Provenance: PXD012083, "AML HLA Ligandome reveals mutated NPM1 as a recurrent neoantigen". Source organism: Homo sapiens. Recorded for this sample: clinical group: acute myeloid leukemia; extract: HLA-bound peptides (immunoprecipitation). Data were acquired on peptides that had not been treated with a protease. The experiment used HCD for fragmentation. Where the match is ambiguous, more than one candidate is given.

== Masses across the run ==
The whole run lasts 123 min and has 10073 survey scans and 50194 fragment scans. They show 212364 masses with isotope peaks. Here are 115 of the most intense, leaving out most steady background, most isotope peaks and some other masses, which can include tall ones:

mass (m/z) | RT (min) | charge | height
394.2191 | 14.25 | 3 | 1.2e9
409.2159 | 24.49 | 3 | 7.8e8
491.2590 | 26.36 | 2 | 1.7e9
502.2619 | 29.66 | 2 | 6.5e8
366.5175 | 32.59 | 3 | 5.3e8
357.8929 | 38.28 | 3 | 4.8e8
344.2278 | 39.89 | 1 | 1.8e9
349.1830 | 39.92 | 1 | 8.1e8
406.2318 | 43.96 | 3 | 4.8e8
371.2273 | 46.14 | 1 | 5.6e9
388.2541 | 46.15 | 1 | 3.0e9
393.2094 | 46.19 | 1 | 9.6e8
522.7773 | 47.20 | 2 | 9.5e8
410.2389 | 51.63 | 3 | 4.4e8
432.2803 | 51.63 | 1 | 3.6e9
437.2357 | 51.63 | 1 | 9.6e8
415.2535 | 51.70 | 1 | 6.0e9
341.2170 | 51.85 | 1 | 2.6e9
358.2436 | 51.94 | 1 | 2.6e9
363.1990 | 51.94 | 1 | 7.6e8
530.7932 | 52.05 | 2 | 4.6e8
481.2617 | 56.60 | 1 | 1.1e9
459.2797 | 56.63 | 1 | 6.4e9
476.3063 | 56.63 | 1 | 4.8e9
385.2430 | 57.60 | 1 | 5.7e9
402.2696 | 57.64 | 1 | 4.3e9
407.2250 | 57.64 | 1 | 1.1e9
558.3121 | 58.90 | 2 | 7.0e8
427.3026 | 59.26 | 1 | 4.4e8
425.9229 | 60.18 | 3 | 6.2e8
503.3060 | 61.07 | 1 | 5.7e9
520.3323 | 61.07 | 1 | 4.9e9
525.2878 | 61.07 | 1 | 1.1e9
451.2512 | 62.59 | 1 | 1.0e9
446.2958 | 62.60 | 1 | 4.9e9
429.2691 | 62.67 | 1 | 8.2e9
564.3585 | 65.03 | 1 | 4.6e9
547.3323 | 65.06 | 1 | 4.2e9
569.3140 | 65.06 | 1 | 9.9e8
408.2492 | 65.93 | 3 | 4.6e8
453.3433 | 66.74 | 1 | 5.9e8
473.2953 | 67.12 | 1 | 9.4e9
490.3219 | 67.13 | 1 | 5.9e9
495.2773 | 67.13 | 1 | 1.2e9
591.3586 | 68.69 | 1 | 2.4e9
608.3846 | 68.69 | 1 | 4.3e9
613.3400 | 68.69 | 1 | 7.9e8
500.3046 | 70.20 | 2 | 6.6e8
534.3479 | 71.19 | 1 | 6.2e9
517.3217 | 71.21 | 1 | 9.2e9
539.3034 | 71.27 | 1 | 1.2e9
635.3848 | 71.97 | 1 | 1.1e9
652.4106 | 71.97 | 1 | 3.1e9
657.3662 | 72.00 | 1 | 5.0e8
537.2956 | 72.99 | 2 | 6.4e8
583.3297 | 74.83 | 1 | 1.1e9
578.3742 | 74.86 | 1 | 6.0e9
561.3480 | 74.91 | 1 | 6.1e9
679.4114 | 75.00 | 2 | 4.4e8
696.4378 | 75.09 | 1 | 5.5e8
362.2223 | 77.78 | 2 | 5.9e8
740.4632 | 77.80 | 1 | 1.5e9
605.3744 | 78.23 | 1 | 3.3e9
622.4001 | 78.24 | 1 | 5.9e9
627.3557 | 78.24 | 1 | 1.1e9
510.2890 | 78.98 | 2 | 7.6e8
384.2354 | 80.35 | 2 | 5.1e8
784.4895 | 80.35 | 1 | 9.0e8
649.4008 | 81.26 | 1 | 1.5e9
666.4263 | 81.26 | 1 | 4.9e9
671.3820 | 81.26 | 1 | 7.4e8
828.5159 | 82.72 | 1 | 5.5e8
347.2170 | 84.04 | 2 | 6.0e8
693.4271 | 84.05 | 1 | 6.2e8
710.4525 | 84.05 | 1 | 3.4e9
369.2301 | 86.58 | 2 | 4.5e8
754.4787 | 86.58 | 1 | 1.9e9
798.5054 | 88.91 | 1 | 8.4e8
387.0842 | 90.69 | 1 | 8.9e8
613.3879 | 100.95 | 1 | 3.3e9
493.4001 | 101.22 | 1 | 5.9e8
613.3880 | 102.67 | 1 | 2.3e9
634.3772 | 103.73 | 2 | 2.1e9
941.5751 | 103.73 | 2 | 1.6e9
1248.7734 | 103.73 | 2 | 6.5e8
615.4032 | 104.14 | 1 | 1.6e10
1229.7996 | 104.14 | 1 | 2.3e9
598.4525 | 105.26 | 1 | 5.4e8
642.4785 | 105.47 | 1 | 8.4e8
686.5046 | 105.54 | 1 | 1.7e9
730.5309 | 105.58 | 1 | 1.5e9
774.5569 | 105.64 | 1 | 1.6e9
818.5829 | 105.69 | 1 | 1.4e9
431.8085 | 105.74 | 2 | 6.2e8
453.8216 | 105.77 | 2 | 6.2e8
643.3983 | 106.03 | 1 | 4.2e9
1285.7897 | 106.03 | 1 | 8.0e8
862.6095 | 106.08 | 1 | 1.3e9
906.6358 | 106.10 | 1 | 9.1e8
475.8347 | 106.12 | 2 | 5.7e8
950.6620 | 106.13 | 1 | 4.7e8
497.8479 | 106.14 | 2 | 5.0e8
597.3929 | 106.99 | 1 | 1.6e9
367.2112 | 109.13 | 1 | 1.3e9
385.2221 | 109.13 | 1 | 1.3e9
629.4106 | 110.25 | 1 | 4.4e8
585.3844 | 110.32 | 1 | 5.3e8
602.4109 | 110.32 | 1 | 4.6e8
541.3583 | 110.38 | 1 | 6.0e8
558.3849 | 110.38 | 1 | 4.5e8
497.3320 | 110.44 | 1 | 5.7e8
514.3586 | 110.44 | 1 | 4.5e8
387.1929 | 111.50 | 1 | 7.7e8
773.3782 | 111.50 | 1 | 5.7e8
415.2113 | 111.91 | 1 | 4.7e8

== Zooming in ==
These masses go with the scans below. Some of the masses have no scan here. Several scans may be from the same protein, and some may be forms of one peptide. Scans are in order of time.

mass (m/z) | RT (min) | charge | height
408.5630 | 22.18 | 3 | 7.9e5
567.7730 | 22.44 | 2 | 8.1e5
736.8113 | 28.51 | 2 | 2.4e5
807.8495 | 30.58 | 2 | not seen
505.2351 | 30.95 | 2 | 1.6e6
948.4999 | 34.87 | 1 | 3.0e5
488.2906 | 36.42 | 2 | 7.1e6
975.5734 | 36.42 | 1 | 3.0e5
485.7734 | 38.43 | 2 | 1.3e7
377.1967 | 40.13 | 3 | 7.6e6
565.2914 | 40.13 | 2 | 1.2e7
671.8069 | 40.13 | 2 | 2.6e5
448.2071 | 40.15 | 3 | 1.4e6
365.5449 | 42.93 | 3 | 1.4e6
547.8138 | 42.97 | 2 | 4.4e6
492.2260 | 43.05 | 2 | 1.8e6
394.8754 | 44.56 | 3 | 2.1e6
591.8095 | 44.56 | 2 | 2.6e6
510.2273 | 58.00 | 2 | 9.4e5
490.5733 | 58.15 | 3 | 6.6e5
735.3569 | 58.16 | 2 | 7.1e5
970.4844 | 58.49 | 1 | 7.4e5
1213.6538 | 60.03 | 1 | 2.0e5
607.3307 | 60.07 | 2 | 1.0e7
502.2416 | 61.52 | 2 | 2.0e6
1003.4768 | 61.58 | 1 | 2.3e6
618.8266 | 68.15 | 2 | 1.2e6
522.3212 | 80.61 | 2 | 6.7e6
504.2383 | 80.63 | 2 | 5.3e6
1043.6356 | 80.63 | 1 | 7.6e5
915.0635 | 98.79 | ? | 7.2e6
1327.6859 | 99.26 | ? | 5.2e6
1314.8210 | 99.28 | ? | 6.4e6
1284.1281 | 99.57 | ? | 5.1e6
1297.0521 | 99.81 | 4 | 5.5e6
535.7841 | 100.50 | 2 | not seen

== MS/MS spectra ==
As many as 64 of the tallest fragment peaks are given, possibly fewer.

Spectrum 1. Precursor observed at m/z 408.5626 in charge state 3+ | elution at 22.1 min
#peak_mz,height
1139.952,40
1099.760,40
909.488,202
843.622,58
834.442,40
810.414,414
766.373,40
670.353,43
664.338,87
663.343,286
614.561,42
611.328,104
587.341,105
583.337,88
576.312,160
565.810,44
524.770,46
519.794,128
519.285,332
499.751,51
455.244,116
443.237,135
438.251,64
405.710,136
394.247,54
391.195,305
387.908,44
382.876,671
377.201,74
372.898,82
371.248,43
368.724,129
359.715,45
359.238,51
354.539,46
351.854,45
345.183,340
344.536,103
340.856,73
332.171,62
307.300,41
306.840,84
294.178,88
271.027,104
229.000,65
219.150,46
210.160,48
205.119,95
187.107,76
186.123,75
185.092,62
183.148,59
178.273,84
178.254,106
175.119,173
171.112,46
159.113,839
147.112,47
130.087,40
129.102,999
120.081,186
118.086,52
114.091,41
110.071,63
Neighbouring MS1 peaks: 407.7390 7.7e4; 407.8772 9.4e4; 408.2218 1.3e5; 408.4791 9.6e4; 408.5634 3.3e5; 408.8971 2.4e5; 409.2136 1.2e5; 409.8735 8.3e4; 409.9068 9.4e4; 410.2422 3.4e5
Hits:
#1 SVKVFSGKSER (prob. 99%)
Peak identities: y1 (175.12), y3 (391.20), y4 (519.29), y5 (576.31), y6 (663.34), y6(2+) (332.17), y7 (810.41), y7(2+) (405.71), y8 (909.49), y8(2+) (455.24), b2 (187.11), a2 (159.11), immonium F (120.08)

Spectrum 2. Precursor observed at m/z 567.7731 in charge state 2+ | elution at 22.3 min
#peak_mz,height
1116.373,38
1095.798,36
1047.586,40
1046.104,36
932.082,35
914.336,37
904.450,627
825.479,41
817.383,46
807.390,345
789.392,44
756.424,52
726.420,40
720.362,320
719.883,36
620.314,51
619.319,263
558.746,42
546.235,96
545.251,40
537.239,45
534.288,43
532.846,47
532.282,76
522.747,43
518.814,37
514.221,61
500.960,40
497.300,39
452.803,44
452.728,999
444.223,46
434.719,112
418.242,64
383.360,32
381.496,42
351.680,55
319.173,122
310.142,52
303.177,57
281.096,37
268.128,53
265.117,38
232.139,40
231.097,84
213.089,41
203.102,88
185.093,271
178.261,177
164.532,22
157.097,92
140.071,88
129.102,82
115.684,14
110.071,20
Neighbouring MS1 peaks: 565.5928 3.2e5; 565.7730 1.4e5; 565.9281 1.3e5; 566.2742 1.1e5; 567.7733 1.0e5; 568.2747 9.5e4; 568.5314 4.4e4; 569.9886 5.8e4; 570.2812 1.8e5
Hits:
#1 ETPSTSNVSGR (prob. 99%)
Peak identities: y2 (232.14), y3 (319.17), y4 (418.24), y5 (532.28), y6 (619.32), y7 (720.36), y8 (807.39), y9 (904.45), y9(2+) (452.73), b2 (231.10), y7-18(2+) (351.68), y8-18 (789.39), b2-18 (213.09), b3-18 (310.14), a2 (203.10), int PS-28 (157.10), int PS (185.09)

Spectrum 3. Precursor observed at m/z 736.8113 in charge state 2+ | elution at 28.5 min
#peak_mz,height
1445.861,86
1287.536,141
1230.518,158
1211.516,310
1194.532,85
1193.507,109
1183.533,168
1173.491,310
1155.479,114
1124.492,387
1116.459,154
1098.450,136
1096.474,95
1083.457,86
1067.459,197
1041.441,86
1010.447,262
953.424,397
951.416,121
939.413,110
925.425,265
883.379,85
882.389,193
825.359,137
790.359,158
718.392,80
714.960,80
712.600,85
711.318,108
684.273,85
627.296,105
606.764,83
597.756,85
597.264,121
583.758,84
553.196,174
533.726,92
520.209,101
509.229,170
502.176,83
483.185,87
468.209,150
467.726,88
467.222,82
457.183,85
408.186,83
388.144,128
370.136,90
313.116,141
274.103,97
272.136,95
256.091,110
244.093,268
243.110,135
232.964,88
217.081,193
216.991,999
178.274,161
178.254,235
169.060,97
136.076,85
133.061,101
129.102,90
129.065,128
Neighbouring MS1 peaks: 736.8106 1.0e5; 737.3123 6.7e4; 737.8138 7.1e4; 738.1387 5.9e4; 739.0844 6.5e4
Hits:
#1 AGGGGGGGRYYGGGSEGG (prob. 99%)
Peak identities: y2 (133.06), y7 (520.21), y12 (1116.46), y13 (1173.49), y14 (1230.52), y15 (1287.54), b2 (129.07), b4 (243.11), b9 (627.30), b10 (790.36), b11 (953.42), b12 (1010.45), b13 (1067.46), b14 (1124.49), b15 (1211.52), y3-18 (244.09), y5-18 (388.14), y11-18 (1041.44), y12-18 (1098.45), y13-18 (1155.48), y14-18(2+) (606.76), b11-18(2+) (468.21), b15-18 (1193.51), b15-18(2+) (597.26), b15-17(2+) (597.76), a11 (925.43), int SE (217.08), int GSE-18 (256.09), int GSE (274.10), immonium Y (136.08)

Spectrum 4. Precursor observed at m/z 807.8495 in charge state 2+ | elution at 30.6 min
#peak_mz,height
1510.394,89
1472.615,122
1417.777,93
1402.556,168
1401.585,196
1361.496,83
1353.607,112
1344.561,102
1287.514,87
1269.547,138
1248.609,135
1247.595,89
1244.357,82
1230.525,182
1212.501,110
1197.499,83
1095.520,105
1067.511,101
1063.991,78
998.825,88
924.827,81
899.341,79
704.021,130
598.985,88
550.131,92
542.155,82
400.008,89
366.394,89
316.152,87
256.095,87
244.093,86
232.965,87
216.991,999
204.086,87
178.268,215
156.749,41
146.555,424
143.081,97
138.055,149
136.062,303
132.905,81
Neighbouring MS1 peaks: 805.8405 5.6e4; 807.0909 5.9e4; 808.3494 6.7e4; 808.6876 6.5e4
Against scan 3, the neutral mass is about 142.08 Da heavier. Recurring here: that scan's y14 and y15. Moved by the same mass: scan 3's b15 to 1353.61 (b17 here).
Hits:
#1 AAAGGGGGGGRYYGGGSEGG (prob. 90%)
Peak identities: y14 (1230.53), y15 (1287.51), y16 (1344.56), y17 (1401.59), y18 (1472.62), b2 (143.08), b17 (1353.61), y3-18 (244.09), y14-18 (1212.50), y15-18 (1269.55)

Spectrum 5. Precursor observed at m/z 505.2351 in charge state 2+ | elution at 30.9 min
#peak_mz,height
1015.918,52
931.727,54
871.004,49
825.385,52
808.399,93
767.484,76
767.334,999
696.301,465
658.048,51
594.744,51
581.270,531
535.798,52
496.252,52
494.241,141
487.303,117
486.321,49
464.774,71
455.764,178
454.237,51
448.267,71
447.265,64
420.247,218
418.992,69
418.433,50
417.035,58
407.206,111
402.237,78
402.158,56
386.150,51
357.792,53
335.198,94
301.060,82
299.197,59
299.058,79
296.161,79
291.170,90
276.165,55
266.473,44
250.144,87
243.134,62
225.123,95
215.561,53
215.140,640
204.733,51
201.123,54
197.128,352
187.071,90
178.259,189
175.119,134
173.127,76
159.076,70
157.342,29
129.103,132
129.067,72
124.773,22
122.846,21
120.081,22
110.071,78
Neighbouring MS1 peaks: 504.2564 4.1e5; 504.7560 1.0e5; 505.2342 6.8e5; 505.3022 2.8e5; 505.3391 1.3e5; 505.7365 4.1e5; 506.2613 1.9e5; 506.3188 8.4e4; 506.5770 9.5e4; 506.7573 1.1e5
Hits:
#1 EIADSSMTR (prob. 99%)
Peak identities: y1 (175.12), y2 (276.17), y3 (407.21), y4 (494.24), y5 (581.27), y6 (696.30), y7 (767.33), b2 (243.13), b2-18 (225.12), b3-18 (296.16), a2 (215.14), int AD-28 (159.08), int AD (187.07)

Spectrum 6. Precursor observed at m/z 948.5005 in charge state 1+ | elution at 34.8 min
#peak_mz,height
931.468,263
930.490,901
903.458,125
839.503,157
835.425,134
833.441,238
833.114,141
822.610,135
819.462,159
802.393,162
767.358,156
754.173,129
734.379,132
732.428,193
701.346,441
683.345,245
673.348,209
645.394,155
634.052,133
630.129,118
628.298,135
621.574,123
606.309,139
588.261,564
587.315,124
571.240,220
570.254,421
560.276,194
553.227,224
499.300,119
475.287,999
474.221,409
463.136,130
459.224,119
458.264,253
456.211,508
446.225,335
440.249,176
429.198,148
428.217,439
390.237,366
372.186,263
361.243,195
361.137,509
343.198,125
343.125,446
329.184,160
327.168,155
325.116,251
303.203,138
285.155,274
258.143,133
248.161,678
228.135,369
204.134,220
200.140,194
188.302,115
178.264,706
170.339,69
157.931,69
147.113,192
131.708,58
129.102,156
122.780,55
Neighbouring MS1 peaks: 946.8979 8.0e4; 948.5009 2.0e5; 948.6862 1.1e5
Hits:
#1 ESSGINITK (prob. 98%)
Peak identities: y1 (147.11), y2 (248.16), y3 (361.24), y4 (475.29), y6 (645.39), y7 (732.43), y8 (819.46), b4 (361.14), b5 (474.22), b6 (588.26), b7 (701.35), b8 (802.39), y1-18 (129.10), y4-17 (458.26), b4-18 (343.13), b5-18 (456.21), b6-18 (570.25), b6-17 (571.24), a5 (446.23), a7 (673.35), precursor-18 (930.49), precursor-17 (931.47), int IN-28 (200.14), int IN (228.14), int SGI (258.14), int GIN (285.16), int NIT (329.18), int SGIN (372.19)

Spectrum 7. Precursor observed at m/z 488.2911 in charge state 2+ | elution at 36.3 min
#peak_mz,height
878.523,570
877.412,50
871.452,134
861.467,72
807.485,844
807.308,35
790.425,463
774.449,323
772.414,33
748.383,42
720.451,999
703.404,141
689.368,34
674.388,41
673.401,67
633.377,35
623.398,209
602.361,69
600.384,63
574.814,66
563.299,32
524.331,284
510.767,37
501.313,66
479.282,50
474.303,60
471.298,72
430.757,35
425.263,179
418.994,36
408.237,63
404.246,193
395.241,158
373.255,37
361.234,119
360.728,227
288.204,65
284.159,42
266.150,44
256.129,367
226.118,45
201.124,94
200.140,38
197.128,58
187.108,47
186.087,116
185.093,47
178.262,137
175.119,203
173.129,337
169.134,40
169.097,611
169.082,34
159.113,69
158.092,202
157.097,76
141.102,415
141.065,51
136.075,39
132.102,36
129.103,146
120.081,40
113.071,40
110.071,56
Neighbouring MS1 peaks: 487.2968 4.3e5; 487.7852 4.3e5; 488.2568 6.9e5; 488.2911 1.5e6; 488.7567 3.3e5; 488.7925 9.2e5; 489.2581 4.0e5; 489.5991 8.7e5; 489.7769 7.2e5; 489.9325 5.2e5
Hits:
#1 PASPVVHIR (prob. 99%)
Peak identities: y1 (175.12), y2 (288.20), y3 (425.26), y4 (524.33), y5 (623.40), y6 (720.45), y6(2+) (360.73), y7 (807.49), y7(2+) (404.25), y8 (878.52), b2 (169.10), b3 (256.13), y1-17 (158.09), y3-17 (408.24), y7-18(2+) (395.24), y8-18(2+) (430.76), a2 (141.10), precursor-18(2+) (479.28), int SP-28 (157.10), int PV-28 (169.13), int SP (185.09), int PV (197.13), int SPV-18 (266.15), int SPV (284.16), immonium H (110.07)

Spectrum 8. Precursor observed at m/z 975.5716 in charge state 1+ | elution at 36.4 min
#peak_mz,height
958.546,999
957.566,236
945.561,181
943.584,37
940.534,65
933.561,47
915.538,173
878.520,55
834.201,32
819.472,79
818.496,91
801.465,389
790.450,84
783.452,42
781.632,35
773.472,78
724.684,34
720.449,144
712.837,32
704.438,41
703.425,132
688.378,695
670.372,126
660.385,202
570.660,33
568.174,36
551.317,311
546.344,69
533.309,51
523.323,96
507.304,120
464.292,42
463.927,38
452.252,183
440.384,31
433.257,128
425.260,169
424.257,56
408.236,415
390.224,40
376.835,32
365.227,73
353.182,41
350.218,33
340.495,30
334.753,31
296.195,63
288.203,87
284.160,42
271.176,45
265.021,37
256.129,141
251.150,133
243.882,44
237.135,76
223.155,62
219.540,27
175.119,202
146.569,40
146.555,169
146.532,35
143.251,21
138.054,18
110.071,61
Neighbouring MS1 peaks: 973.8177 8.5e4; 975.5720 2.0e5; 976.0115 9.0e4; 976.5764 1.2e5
Same neutral mass as scan 7, at another charge and at about the same time. Recurring here: that scan's b3, y1, y2, y3, y6 and y8.
Hits:
#1 PASPVVHIR (prob. 99%)
Peak identities: y1 (175.12), y2 (288.20), y3 (425.26), y6 (720.45), y8 (878.52), b3 (256.13), b4 (353.18), b5 (452.25), b6 (551.32), b7 (688.38), b8 (801.47), y4-17 (507.30), y6-17 (703.43), y7-17 (790.45), b6-18 (533.31), b7-18 (670.37), b8-18 (783.45), a5 (424.26), a6 (523.32), a7 (660.39), a8 (773.47), precursor-18 (957.57), precursor-17 (958.55), int HI-28 (223.16), int VH (237.14), int HI (251.15), int SPV (284.16), int PVV (296.20), int VHI (350.22), int PVVH (433.26), int PVVHI (546.34), immonium H (110.07)

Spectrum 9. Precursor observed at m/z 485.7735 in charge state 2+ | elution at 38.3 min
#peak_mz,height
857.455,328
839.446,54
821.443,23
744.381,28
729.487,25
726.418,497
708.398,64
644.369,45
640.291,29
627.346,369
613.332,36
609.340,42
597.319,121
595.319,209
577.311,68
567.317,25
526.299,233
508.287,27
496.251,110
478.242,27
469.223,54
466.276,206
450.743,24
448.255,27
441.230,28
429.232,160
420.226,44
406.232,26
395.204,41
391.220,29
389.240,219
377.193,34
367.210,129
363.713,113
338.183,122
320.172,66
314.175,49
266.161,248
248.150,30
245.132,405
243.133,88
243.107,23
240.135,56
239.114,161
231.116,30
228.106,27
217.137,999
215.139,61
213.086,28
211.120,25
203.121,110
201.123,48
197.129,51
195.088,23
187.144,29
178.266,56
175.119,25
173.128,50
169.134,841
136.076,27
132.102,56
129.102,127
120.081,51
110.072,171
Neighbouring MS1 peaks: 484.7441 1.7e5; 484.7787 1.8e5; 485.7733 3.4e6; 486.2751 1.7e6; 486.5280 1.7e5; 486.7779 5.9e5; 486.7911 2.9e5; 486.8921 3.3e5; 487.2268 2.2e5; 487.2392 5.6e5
Hits:
#1 LMVTHKEL (prob. 99%)
Peak identities: y1 (132.10), y3 (389.24), y4 (526.30), y5 (627.35), y5(2+) (314.18), y6 (726.42), y6(2+) (363.71), y7 (857.46), y7(2+) (429.23), b2 (245.13), b7 (839.45), b7(2+) (420.23), y2-18 (243.13), y4-18 (508.29), y5-18 (609.34), y6-18 (708.40), a2 (217.14), int VT-28 (173.13), int VT (201.12), int MV-28 (203.12), int TH-28 (211.12), int MV (231.12), int TH (239.11), int HK (266.16), int VTH-18 (320.17), int VTH (338.18), int THK (367.21), int HKE-18 (377.19), int HKE (395.20), int VTHK (466.28), int MVTH (469.22), int THKE (496.25), immonium H (110.07)

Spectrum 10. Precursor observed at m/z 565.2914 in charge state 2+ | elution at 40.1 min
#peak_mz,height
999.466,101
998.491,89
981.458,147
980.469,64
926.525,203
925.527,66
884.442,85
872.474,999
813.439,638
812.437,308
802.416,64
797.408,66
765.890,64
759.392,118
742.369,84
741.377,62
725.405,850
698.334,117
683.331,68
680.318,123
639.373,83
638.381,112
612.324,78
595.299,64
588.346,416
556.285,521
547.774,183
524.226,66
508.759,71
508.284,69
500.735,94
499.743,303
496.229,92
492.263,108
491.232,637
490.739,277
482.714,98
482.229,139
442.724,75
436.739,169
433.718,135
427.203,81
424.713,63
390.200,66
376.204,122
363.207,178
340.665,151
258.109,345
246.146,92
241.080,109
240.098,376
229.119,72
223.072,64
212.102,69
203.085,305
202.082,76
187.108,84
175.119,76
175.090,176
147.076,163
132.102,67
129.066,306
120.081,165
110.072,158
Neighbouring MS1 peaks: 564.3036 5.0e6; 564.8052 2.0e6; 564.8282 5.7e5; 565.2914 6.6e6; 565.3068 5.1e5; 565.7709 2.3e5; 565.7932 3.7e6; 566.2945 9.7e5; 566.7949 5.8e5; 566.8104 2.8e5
Hits:
#1 EQFHRVSNL (prob. 99%)
Peak identities: y1 (132.10), y2 (246.15), y5 (588.35), y6 (725.41), y6(2+) (363.21), y7 (872.47), y7(2+) (436.74), b2 (258.11), b5 (698.33), b6 (797.41), b7 (884.44), b7(2+) (442.72), b8 (998.49), b8(2+) (499.74), y2-17 (229.12), y8-17(2+) (492.26), b2-18 (240.10), b2-17 (241.08), b4-18 (524.23), b5-18 (680.32), b5-18(2+) (340.67), b6-18(2+) (390.20), b7-18(2+) (433.72), b8-18 (980.47), b8-17 (981.46), b8-18(2+) (490.74), b8-17(2+) (491.23), precursor-18(2+) (556.29), int VS (187.11), int SN (202.08), immonium H (110.07), immonium F (120.08)

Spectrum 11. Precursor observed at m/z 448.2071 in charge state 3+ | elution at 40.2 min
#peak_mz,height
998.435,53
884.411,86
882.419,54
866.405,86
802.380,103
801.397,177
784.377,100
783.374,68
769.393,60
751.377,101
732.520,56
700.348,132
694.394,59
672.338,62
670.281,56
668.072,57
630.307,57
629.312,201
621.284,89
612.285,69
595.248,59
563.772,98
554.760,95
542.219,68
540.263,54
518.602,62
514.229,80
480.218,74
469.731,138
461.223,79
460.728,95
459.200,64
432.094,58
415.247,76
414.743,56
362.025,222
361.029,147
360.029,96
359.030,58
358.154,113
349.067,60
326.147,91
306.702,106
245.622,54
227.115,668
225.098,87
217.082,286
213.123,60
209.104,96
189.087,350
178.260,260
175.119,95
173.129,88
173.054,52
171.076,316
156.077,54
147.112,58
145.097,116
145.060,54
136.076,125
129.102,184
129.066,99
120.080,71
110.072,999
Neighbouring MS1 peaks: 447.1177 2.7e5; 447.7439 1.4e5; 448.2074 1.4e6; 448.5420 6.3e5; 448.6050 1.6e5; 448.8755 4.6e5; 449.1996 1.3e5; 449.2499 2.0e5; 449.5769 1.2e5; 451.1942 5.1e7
Hits:
#1 TDTSHTAGLTMHA (prob. 99%)
Peak identities: y2 (227.12), y3 (358.15), y4 (459.20), y6 (629.31), y7 (700.35), y8 (801.40), y9(2+) (469.73), y11(2+) (563.77), y12(2+) (621.28), b2 (217.08), b5 (542.22), b9 (884.41), y2-18 (209.10), y8-18 (783.37), y9-18(2+) (460.73), y11-18(2+) (554.76), y12-18(2+) (612.29), b9-18 (866.41), a2 (189.09), a5 (514.23), int AG (129.07), int SH (225.10), int TSH (326.15), immonium H (110.07)

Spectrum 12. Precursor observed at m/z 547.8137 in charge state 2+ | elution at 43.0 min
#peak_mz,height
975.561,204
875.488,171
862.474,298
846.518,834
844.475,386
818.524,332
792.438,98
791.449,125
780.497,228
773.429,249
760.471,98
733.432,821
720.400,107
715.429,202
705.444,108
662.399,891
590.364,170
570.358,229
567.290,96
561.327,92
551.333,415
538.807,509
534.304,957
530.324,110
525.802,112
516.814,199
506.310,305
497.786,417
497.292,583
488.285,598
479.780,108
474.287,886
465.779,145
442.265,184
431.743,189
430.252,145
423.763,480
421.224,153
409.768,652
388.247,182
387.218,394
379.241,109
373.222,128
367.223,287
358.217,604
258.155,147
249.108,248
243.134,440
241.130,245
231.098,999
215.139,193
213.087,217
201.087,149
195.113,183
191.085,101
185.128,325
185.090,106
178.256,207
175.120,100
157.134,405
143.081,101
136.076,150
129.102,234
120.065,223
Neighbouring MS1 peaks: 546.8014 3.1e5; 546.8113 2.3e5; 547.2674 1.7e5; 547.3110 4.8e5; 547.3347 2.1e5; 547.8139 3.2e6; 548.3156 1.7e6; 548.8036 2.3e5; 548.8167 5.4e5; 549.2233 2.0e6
Hits:
#1 TRYIKALET (prob. 99%)
Peak identities: y1 (120.07), y2 (249.11), y5 (561.33), y8(2+) (497.29), b2 (258.16), b3 (421.22), b4 (534.30), b5 (662.40), b6 (733.43), b6(2+) (367.22), b7 (846.52), b7(2+) (423.76), b8 (975.56), b8(2+) (488.29), y2-18 (231.10), b2-17 (241.13), b6-18 (715.43), b6-18(2+) (358.22), a4 (506.31), a6 (705.44), a7 (818.52), precursor-18(2+) (538.81), int AL-28 (157.13), int AL (185.13), int LE-28 (215.14), int LE (243.13), int KALE (442.27), immonium Y (136.08)

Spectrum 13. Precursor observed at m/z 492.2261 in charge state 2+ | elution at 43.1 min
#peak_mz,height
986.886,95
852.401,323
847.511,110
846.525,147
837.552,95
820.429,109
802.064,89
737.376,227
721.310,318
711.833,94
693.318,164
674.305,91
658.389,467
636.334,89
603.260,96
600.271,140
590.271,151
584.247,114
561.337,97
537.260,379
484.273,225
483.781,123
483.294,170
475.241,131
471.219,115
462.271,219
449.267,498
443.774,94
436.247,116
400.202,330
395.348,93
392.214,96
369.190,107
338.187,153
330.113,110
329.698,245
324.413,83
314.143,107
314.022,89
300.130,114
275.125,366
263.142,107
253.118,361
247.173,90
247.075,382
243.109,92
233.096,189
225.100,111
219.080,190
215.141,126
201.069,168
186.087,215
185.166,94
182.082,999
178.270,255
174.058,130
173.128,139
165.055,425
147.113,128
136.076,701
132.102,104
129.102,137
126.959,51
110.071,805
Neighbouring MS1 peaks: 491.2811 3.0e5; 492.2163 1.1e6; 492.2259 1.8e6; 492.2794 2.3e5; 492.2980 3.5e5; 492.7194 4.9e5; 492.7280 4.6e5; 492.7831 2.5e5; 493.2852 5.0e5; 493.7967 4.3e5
Hits:
#1 MDTVHHML (prob. 99%)
Peak identities: y1 (132.10), y2 (263.14), y3 (400.20), y4 (537.26), y5 (636.33), y6 (737.38), y6(2+) (369.19), y7 (852.40), b2 (247.08), b5 (584.25), b6 (721.31), b3-18 (330.11), a2 (219.08), a6 (693.32), int TVHH (475.24), immonium H (110.07)

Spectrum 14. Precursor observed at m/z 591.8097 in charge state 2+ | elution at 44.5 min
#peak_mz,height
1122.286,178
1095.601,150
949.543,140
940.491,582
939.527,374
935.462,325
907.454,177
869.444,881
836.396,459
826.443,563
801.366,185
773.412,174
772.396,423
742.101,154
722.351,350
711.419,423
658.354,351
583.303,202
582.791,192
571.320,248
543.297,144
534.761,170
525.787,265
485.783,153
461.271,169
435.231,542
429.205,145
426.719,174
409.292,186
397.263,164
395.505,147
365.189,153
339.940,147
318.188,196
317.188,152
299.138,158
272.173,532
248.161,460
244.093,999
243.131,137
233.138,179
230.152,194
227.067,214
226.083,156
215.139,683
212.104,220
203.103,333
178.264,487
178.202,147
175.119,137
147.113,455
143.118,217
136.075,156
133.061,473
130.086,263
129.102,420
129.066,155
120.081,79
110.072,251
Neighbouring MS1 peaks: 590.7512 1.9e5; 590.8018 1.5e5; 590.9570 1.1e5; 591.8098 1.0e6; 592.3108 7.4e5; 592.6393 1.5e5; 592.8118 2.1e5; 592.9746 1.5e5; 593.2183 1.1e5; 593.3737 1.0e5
Hits:
#1 DQLDHLNVTK (prob. 99%)
Peak identities: y1 (147.11), y2 (248.16), y4 (461.27), y6 (711.42), y7 (826.44), y8 (939.53), b2 (244.09), b6 (722.35), b7 (836.40), b8 (935.46), y1-18 (129.10), y1-17 (130.09), y2-18 (230.15), y9-17(2+) (525.79), b2-18 (226.08), b2-17 (227.07), precursor-17(2+) (583.30), immonium H (110.07)

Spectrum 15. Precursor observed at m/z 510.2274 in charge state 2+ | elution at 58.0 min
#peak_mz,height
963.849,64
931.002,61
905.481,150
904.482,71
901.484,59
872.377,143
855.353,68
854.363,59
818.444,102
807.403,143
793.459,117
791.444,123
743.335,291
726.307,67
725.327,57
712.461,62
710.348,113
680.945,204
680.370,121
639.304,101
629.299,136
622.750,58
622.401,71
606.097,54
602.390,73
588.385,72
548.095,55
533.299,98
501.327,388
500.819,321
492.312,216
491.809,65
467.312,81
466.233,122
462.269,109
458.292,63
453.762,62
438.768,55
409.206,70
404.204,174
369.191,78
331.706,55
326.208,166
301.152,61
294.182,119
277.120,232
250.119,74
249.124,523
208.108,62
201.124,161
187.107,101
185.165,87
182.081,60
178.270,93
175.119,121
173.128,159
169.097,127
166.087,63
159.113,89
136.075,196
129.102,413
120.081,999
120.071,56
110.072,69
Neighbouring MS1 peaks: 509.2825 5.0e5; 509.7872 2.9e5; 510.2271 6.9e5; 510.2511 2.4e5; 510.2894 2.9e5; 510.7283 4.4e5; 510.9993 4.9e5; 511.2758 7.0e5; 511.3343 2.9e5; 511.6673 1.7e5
Hits:
#1 FENYGDKF (prob. 99%)
Peak identities: y1 (166.09), y2 (294.18), y3 (409.21), y4 (466.23), y5 (629.30), y6 (743.34), y7 (872.38), b2 (277.12), b7 (854.36), y6-18 (725.33), y6-17 (726.31), y7-17 (855.35), a2 (249.12), int GDK (301.15), immonium F (120.08), immonium Y (136.08)

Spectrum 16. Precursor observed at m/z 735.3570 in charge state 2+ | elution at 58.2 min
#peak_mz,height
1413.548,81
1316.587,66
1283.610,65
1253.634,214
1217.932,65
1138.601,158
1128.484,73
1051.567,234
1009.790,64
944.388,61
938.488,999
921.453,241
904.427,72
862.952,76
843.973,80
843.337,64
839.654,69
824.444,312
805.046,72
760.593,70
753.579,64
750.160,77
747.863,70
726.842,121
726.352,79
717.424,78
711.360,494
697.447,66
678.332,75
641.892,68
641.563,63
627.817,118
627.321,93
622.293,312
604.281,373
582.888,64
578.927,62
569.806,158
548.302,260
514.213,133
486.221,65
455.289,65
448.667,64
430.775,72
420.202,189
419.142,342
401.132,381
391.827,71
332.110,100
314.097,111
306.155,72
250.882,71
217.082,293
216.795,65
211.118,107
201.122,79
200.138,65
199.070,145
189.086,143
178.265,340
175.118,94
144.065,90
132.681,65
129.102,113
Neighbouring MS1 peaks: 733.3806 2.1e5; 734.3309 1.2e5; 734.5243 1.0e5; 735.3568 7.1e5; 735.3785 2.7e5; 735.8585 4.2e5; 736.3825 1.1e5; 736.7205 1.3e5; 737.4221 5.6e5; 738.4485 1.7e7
Hits:
#1 DTDSINLYKNMR (prob. 99%)
Peak identities: y1 (175.12), y2 (306.16), y3 (420.20), y4 (548.30), y5 (711.36), y6 (824.44), y7 (938.49), y8 (1051.57), y9 (1138.60), y9(2+) (569.81), y10 (1253.63), y10(2+) (627.32), b2 (217.08), b3 (332.11), b4 (419.14), y7-17 (921.45), b2-18 (199.07), b3-18 (314.10), b4-18 (401.13), b5-18 (514.21), a2 (189.09), precursor-18(2+) (726.35), precursor-17(2+) (726.84), int SI (201.12), y10(2+) isotope (627.82)

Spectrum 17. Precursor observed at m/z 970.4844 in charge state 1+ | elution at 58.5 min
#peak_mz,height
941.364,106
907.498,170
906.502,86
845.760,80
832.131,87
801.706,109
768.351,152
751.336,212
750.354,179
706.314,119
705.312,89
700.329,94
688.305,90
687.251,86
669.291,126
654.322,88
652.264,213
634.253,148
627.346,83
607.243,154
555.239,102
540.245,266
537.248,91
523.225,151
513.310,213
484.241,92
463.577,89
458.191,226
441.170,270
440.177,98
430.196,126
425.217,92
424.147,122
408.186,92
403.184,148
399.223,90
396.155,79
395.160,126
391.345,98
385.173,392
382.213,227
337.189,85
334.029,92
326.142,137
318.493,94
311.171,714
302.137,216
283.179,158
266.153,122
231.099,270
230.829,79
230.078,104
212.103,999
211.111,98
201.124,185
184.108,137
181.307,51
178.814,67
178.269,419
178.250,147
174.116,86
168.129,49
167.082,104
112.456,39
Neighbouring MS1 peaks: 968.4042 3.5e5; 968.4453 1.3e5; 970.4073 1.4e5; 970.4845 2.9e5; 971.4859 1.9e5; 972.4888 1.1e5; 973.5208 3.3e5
Hits:
#1 EVDNPNVAL (prob. 99%)
Peak identities: y5 (513.31), y6 (627.35), b4 (458.19), b5 (555.24), b6 (669.29), b7 (768.35), y4-17 (399.22), b4-18 (440.18), b4-17 (441.17), b6-17 (652.26), b7-18 (750.35), b7-17 (751.34), a2 (201.12), a4 (430.20), int PNV (311.17), int PNVA (382.21), int NPNV (425.22)

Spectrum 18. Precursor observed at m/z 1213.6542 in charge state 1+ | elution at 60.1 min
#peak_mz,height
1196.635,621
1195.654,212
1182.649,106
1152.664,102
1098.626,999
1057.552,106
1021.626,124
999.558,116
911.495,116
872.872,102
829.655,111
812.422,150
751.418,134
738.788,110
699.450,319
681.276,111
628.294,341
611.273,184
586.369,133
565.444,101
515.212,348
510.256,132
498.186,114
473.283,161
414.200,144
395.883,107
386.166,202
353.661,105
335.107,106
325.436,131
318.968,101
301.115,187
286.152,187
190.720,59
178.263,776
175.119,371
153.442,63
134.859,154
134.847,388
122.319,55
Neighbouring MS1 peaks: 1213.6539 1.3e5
Hits:
#1 DVNGELIAVQR (prob. 99%)
Peak identities: y1 (175.12), y4 (473.28), y5 (586.37), y6 (699.45), y9 (999.56), y10 (1098.63), b4 (386.17), b5 (515.21), b6 (628.29), b8 (812.42), b5-17 (498.19), b6-17 (611.27), precursor-18 (1195.65), precursor-17 (1196.64), int NGE (301.12), int NGEL (414.20)

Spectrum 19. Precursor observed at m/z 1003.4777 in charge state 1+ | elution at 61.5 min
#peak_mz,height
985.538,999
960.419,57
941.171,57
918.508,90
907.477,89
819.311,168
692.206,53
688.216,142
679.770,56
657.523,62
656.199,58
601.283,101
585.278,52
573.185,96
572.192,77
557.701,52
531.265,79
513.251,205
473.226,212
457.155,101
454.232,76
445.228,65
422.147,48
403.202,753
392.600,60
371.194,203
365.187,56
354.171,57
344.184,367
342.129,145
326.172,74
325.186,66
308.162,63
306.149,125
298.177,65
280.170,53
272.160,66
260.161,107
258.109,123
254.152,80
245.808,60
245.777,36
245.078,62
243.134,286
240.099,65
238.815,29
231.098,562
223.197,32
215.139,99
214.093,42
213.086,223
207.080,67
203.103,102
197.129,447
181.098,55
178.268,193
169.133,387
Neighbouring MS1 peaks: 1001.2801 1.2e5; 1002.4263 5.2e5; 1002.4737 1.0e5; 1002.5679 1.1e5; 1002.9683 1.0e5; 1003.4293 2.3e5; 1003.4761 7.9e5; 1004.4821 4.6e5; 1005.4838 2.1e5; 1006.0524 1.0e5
Hits:
#1 TELEQPVGM (prob. 99%)
Peak identities: y2 (207.08), y3 (306.15), y4 (403.20), y5 (531.27), b2 (231.10), b3 (344.18), b4 (473.23), b5 (601.28), a2 (203.10), a4 (445.23), int PVG (254.15), int QPV (325.19), int LEQ (371.19), int EQPV (454.23)

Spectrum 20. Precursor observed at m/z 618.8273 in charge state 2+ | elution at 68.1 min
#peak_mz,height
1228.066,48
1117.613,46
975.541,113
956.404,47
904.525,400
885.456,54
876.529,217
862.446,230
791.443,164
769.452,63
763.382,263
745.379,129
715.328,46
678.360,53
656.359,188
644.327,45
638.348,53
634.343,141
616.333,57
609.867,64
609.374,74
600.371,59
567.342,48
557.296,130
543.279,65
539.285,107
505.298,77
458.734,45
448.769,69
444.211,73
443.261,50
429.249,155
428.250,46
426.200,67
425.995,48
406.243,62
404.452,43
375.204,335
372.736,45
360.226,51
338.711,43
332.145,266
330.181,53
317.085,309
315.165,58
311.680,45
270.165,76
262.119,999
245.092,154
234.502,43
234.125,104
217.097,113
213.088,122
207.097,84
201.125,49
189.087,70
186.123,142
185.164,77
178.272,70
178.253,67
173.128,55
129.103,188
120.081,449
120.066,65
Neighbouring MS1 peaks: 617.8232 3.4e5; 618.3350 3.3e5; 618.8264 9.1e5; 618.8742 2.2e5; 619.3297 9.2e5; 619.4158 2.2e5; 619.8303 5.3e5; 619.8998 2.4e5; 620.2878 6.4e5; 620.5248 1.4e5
Hits:
#1 FNLVEEGKIST (prob. 99%)
Peak identities: y1 (120.07), y2 (207.10), y5 (505.30), y6 (634.34), y7 (763.38), y8 (862.45), y9 (975.54), b2 (262.12), b3 (375.20), y2-18 (189.09), y6-18 (616.33), y7-18 (745.38), b2-17 (245.09), b6-17 (715.33), a2 (234.13), int IS-28 (173.13), int GK (186.12), int IS (201.13), int EGK (315.17), int EGKI (428.25), int EEGK (444.21), immonium F (120.08)

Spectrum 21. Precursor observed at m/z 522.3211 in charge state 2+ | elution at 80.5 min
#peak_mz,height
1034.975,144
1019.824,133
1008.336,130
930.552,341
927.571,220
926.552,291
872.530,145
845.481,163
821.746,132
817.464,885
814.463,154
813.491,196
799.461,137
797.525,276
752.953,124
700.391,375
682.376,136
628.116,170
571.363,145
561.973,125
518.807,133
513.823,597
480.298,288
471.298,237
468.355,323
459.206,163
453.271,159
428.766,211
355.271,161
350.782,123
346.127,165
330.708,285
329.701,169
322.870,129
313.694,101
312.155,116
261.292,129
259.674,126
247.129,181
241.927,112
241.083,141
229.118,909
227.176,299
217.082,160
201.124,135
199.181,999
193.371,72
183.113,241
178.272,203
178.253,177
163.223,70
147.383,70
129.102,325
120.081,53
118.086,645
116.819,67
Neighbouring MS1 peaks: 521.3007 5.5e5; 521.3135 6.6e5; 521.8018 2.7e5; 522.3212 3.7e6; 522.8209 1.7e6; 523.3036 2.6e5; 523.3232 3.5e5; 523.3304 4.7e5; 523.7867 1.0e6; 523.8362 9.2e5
Hits:
#1 ILKLLSEEV (prob. 99%)
Peak identities: y1 (118.09), y2 (247.13), y7 (817.46), y8 (930.55), b2 (227.18), b3 (355.27), b4 (468.36), b8 (926.55), y2-18 (229.12), y7-18 (799.46), a2 (199.18), int LS-18 (183.11), int LS (201.12), int SE (217.08), int SEE (346.13), int LSEE (459.21)

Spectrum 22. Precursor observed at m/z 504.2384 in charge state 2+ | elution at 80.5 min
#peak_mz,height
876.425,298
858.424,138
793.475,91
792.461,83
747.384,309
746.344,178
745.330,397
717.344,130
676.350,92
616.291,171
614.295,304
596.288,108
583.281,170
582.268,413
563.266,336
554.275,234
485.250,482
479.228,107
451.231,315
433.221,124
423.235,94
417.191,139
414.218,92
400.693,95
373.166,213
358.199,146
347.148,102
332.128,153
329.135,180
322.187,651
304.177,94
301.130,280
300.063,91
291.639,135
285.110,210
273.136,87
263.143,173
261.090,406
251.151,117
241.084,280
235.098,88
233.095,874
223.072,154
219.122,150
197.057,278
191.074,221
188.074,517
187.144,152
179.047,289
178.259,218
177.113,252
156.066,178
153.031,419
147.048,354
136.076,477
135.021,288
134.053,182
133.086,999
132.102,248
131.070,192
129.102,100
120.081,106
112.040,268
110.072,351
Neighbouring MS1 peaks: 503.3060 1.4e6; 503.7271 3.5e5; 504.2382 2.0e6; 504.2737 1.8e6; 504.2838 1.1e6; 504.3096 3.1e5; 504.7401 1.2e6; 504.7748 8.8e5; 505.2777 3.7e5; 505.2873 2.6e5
Hits:
#1 MEALHYML (prob. 99%)
Peak identities: y1 (132.10), y2 (263.14), y4 (563.27), y5 (676.35), y6 (747.38), y7 (876.43), b2 (261.09), b3 (332.13), b5 (582.27), b5(2+) (291.64), b6 (745.33), b6(2+) (373.17), y7-18 (858.42), a2 (233.10), a5 (554.28), a6 (717.34), int ALH (322.19), int EALH (451.23), int ALHY (485.25), immonium H (110.07), immonium Y (136.08)

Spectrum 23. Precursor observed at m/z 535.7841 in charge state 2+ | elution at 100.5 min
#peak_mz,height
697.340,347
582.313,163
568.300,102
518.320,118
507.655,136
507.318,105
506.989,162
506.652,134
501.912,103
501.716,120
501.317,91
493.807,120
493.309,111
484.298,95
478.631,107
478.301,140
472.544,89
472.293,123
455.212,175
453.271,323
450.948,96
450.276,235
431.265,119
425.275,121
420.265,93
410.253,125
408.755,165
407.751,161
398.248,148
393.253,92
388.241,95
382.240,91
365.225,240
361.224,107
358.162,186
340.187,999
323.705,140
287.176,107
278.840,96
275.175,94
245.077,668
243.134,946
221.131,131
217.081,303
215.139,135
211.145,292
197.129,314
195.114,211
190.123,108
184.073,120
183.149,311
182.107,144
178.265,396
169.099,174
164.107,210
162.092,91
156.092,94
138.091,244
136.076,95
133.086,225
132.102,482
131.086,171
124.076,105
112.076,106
Hits:
#1 DELPIEIEL (prob. 95%)
Peak identities: y1 (132.10), b2 (245.08), b3 (358.16), b4 (455.21), b5 (568.30), b6 (697.34), y2-18 (243.13), a2 (217.08), int ELP (340.19), int ELPI (453.27), int PIEIE (582.31)

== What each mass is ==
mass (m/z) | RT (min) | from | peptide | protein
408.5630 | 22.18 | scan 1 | SVKVFSGKSER | HNRNPL
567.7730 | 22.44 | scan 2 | ETPSTSNVSGR | RESF1
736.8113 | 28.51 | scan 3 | AGGGGGGGRYYGGGSEGG | HNRNPL
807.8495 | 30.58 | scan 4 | AAAGGGGGGGRYYGGGSEGG | HNRNPL
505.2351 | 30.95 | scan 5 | EIADSSMTR | SON
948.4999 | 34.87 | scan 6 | ESSGINITK | RESF1
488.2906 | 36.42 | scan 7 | PASPVVHIR | HNRNPL
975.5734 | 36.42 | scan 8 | PASPVVHIR | HNRNPL
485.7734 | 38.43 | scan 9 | LMVTHKEL | ATP8B3
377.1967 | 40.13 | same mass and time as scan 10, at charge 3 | EQFHRVSNL | ATP8B3
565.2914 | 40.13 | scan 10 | EQFHRVSNL | ATP8B3
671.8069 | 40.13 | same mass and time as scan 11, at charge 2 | TDTSHTAGLTMHA | XPO1
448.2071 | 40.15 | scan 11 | TDTSHTAGLTMHA | XPO1
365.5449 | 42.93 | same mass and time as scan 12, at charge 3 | TRYIKALET | RAD50
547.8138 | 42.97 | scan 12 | TRYIKALET | RAD50
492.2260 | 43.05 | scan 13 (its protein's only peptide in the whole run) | MDTVHHML | PAM (rests on one peptide)
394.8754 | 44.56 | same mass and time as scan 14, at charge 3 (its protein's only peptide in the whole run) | DQLDHLNVTK | MRPL57 (rests on one peptide)
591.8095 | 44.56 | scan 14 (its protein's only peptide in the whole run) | DQLDHLNVTK | MRPL57 (rests on one peptide)
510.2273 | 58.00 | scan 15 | FENYGDKF | HNRNPUL1
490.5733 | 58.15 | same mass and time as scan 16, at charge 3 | DTDSINLYKNMR | XPO1
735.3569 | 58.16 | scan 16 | DTDSINLYKNMR | XPO1
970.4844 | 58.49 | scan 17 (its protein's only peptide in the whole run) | EVDNPNVAL | NAA16 (rests on one peptide)
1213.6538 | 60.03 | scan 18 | DVNGELIAVQR | RAD50
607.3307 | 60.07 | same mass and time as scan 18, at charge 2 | DVNGELIAVQR | RAD50
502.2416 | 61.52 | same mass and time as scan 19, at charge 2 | TELEQPVGM | SON
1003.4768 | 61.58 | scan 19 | TELEQPVGM | SON
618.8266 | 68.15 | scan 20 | FNLVEEGKIST | XPO1
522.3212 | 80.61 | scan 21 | ILKLLSEEV | XPO1
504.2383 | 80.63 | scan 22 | MEALHYML | XPO1
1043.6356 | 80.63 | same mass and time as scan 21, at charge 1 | ILKLLSEEV | XPO1
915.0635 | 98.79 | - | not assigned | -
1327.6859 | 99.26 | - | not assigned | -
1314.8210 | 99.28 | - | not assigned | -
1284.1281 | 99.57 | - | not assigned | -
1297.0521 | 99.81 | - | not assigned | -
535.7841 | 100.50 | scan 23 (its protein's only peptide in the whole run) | DELPIEIEL | RMND5B (rests on one peptide)

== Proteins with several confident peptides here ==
- Scans 1, 3, 4, 7 and 8: 4 peptides of Heterogeneous nuclear ribonucleoprotein L (HNRNPL, P14866). These scans cover residues 36-55, 99-107 and 531-541 of its 589 residues.
- Scans 2 and 6: 2 peptides of Retroelement silencing factor 1 (RESF1, Q9HCM1). These scans cover residues 633-643 and 746-754 of its 1747 residues.
- Scans 5 and 19: 2 peptides of Protein SON (SON, P18583). These scans cover residues 349-357 and 511-519 of its 2426 residues.
- Scans 9 and 10: 2 peptides of Phospholipid-transporting ATPase IK (ATP8B3, O60423). These scans cover residues 155-163 and 284-291 of its 1300 residues.
- Scans 11, 16, 20, 21 and 22: 5 peptides of Exportin-1 (XPO1, O14980). These scans cover residues 170-178, 348-355, 447-458, 931-943 and 950-960 of its 1071 residues.
- Scans 12 and 18: 2 peptides of DNA repair protein RAD50 (RAD50, Q92878). These scans cover residues 88-98 and 183-191 of its 1312 residues.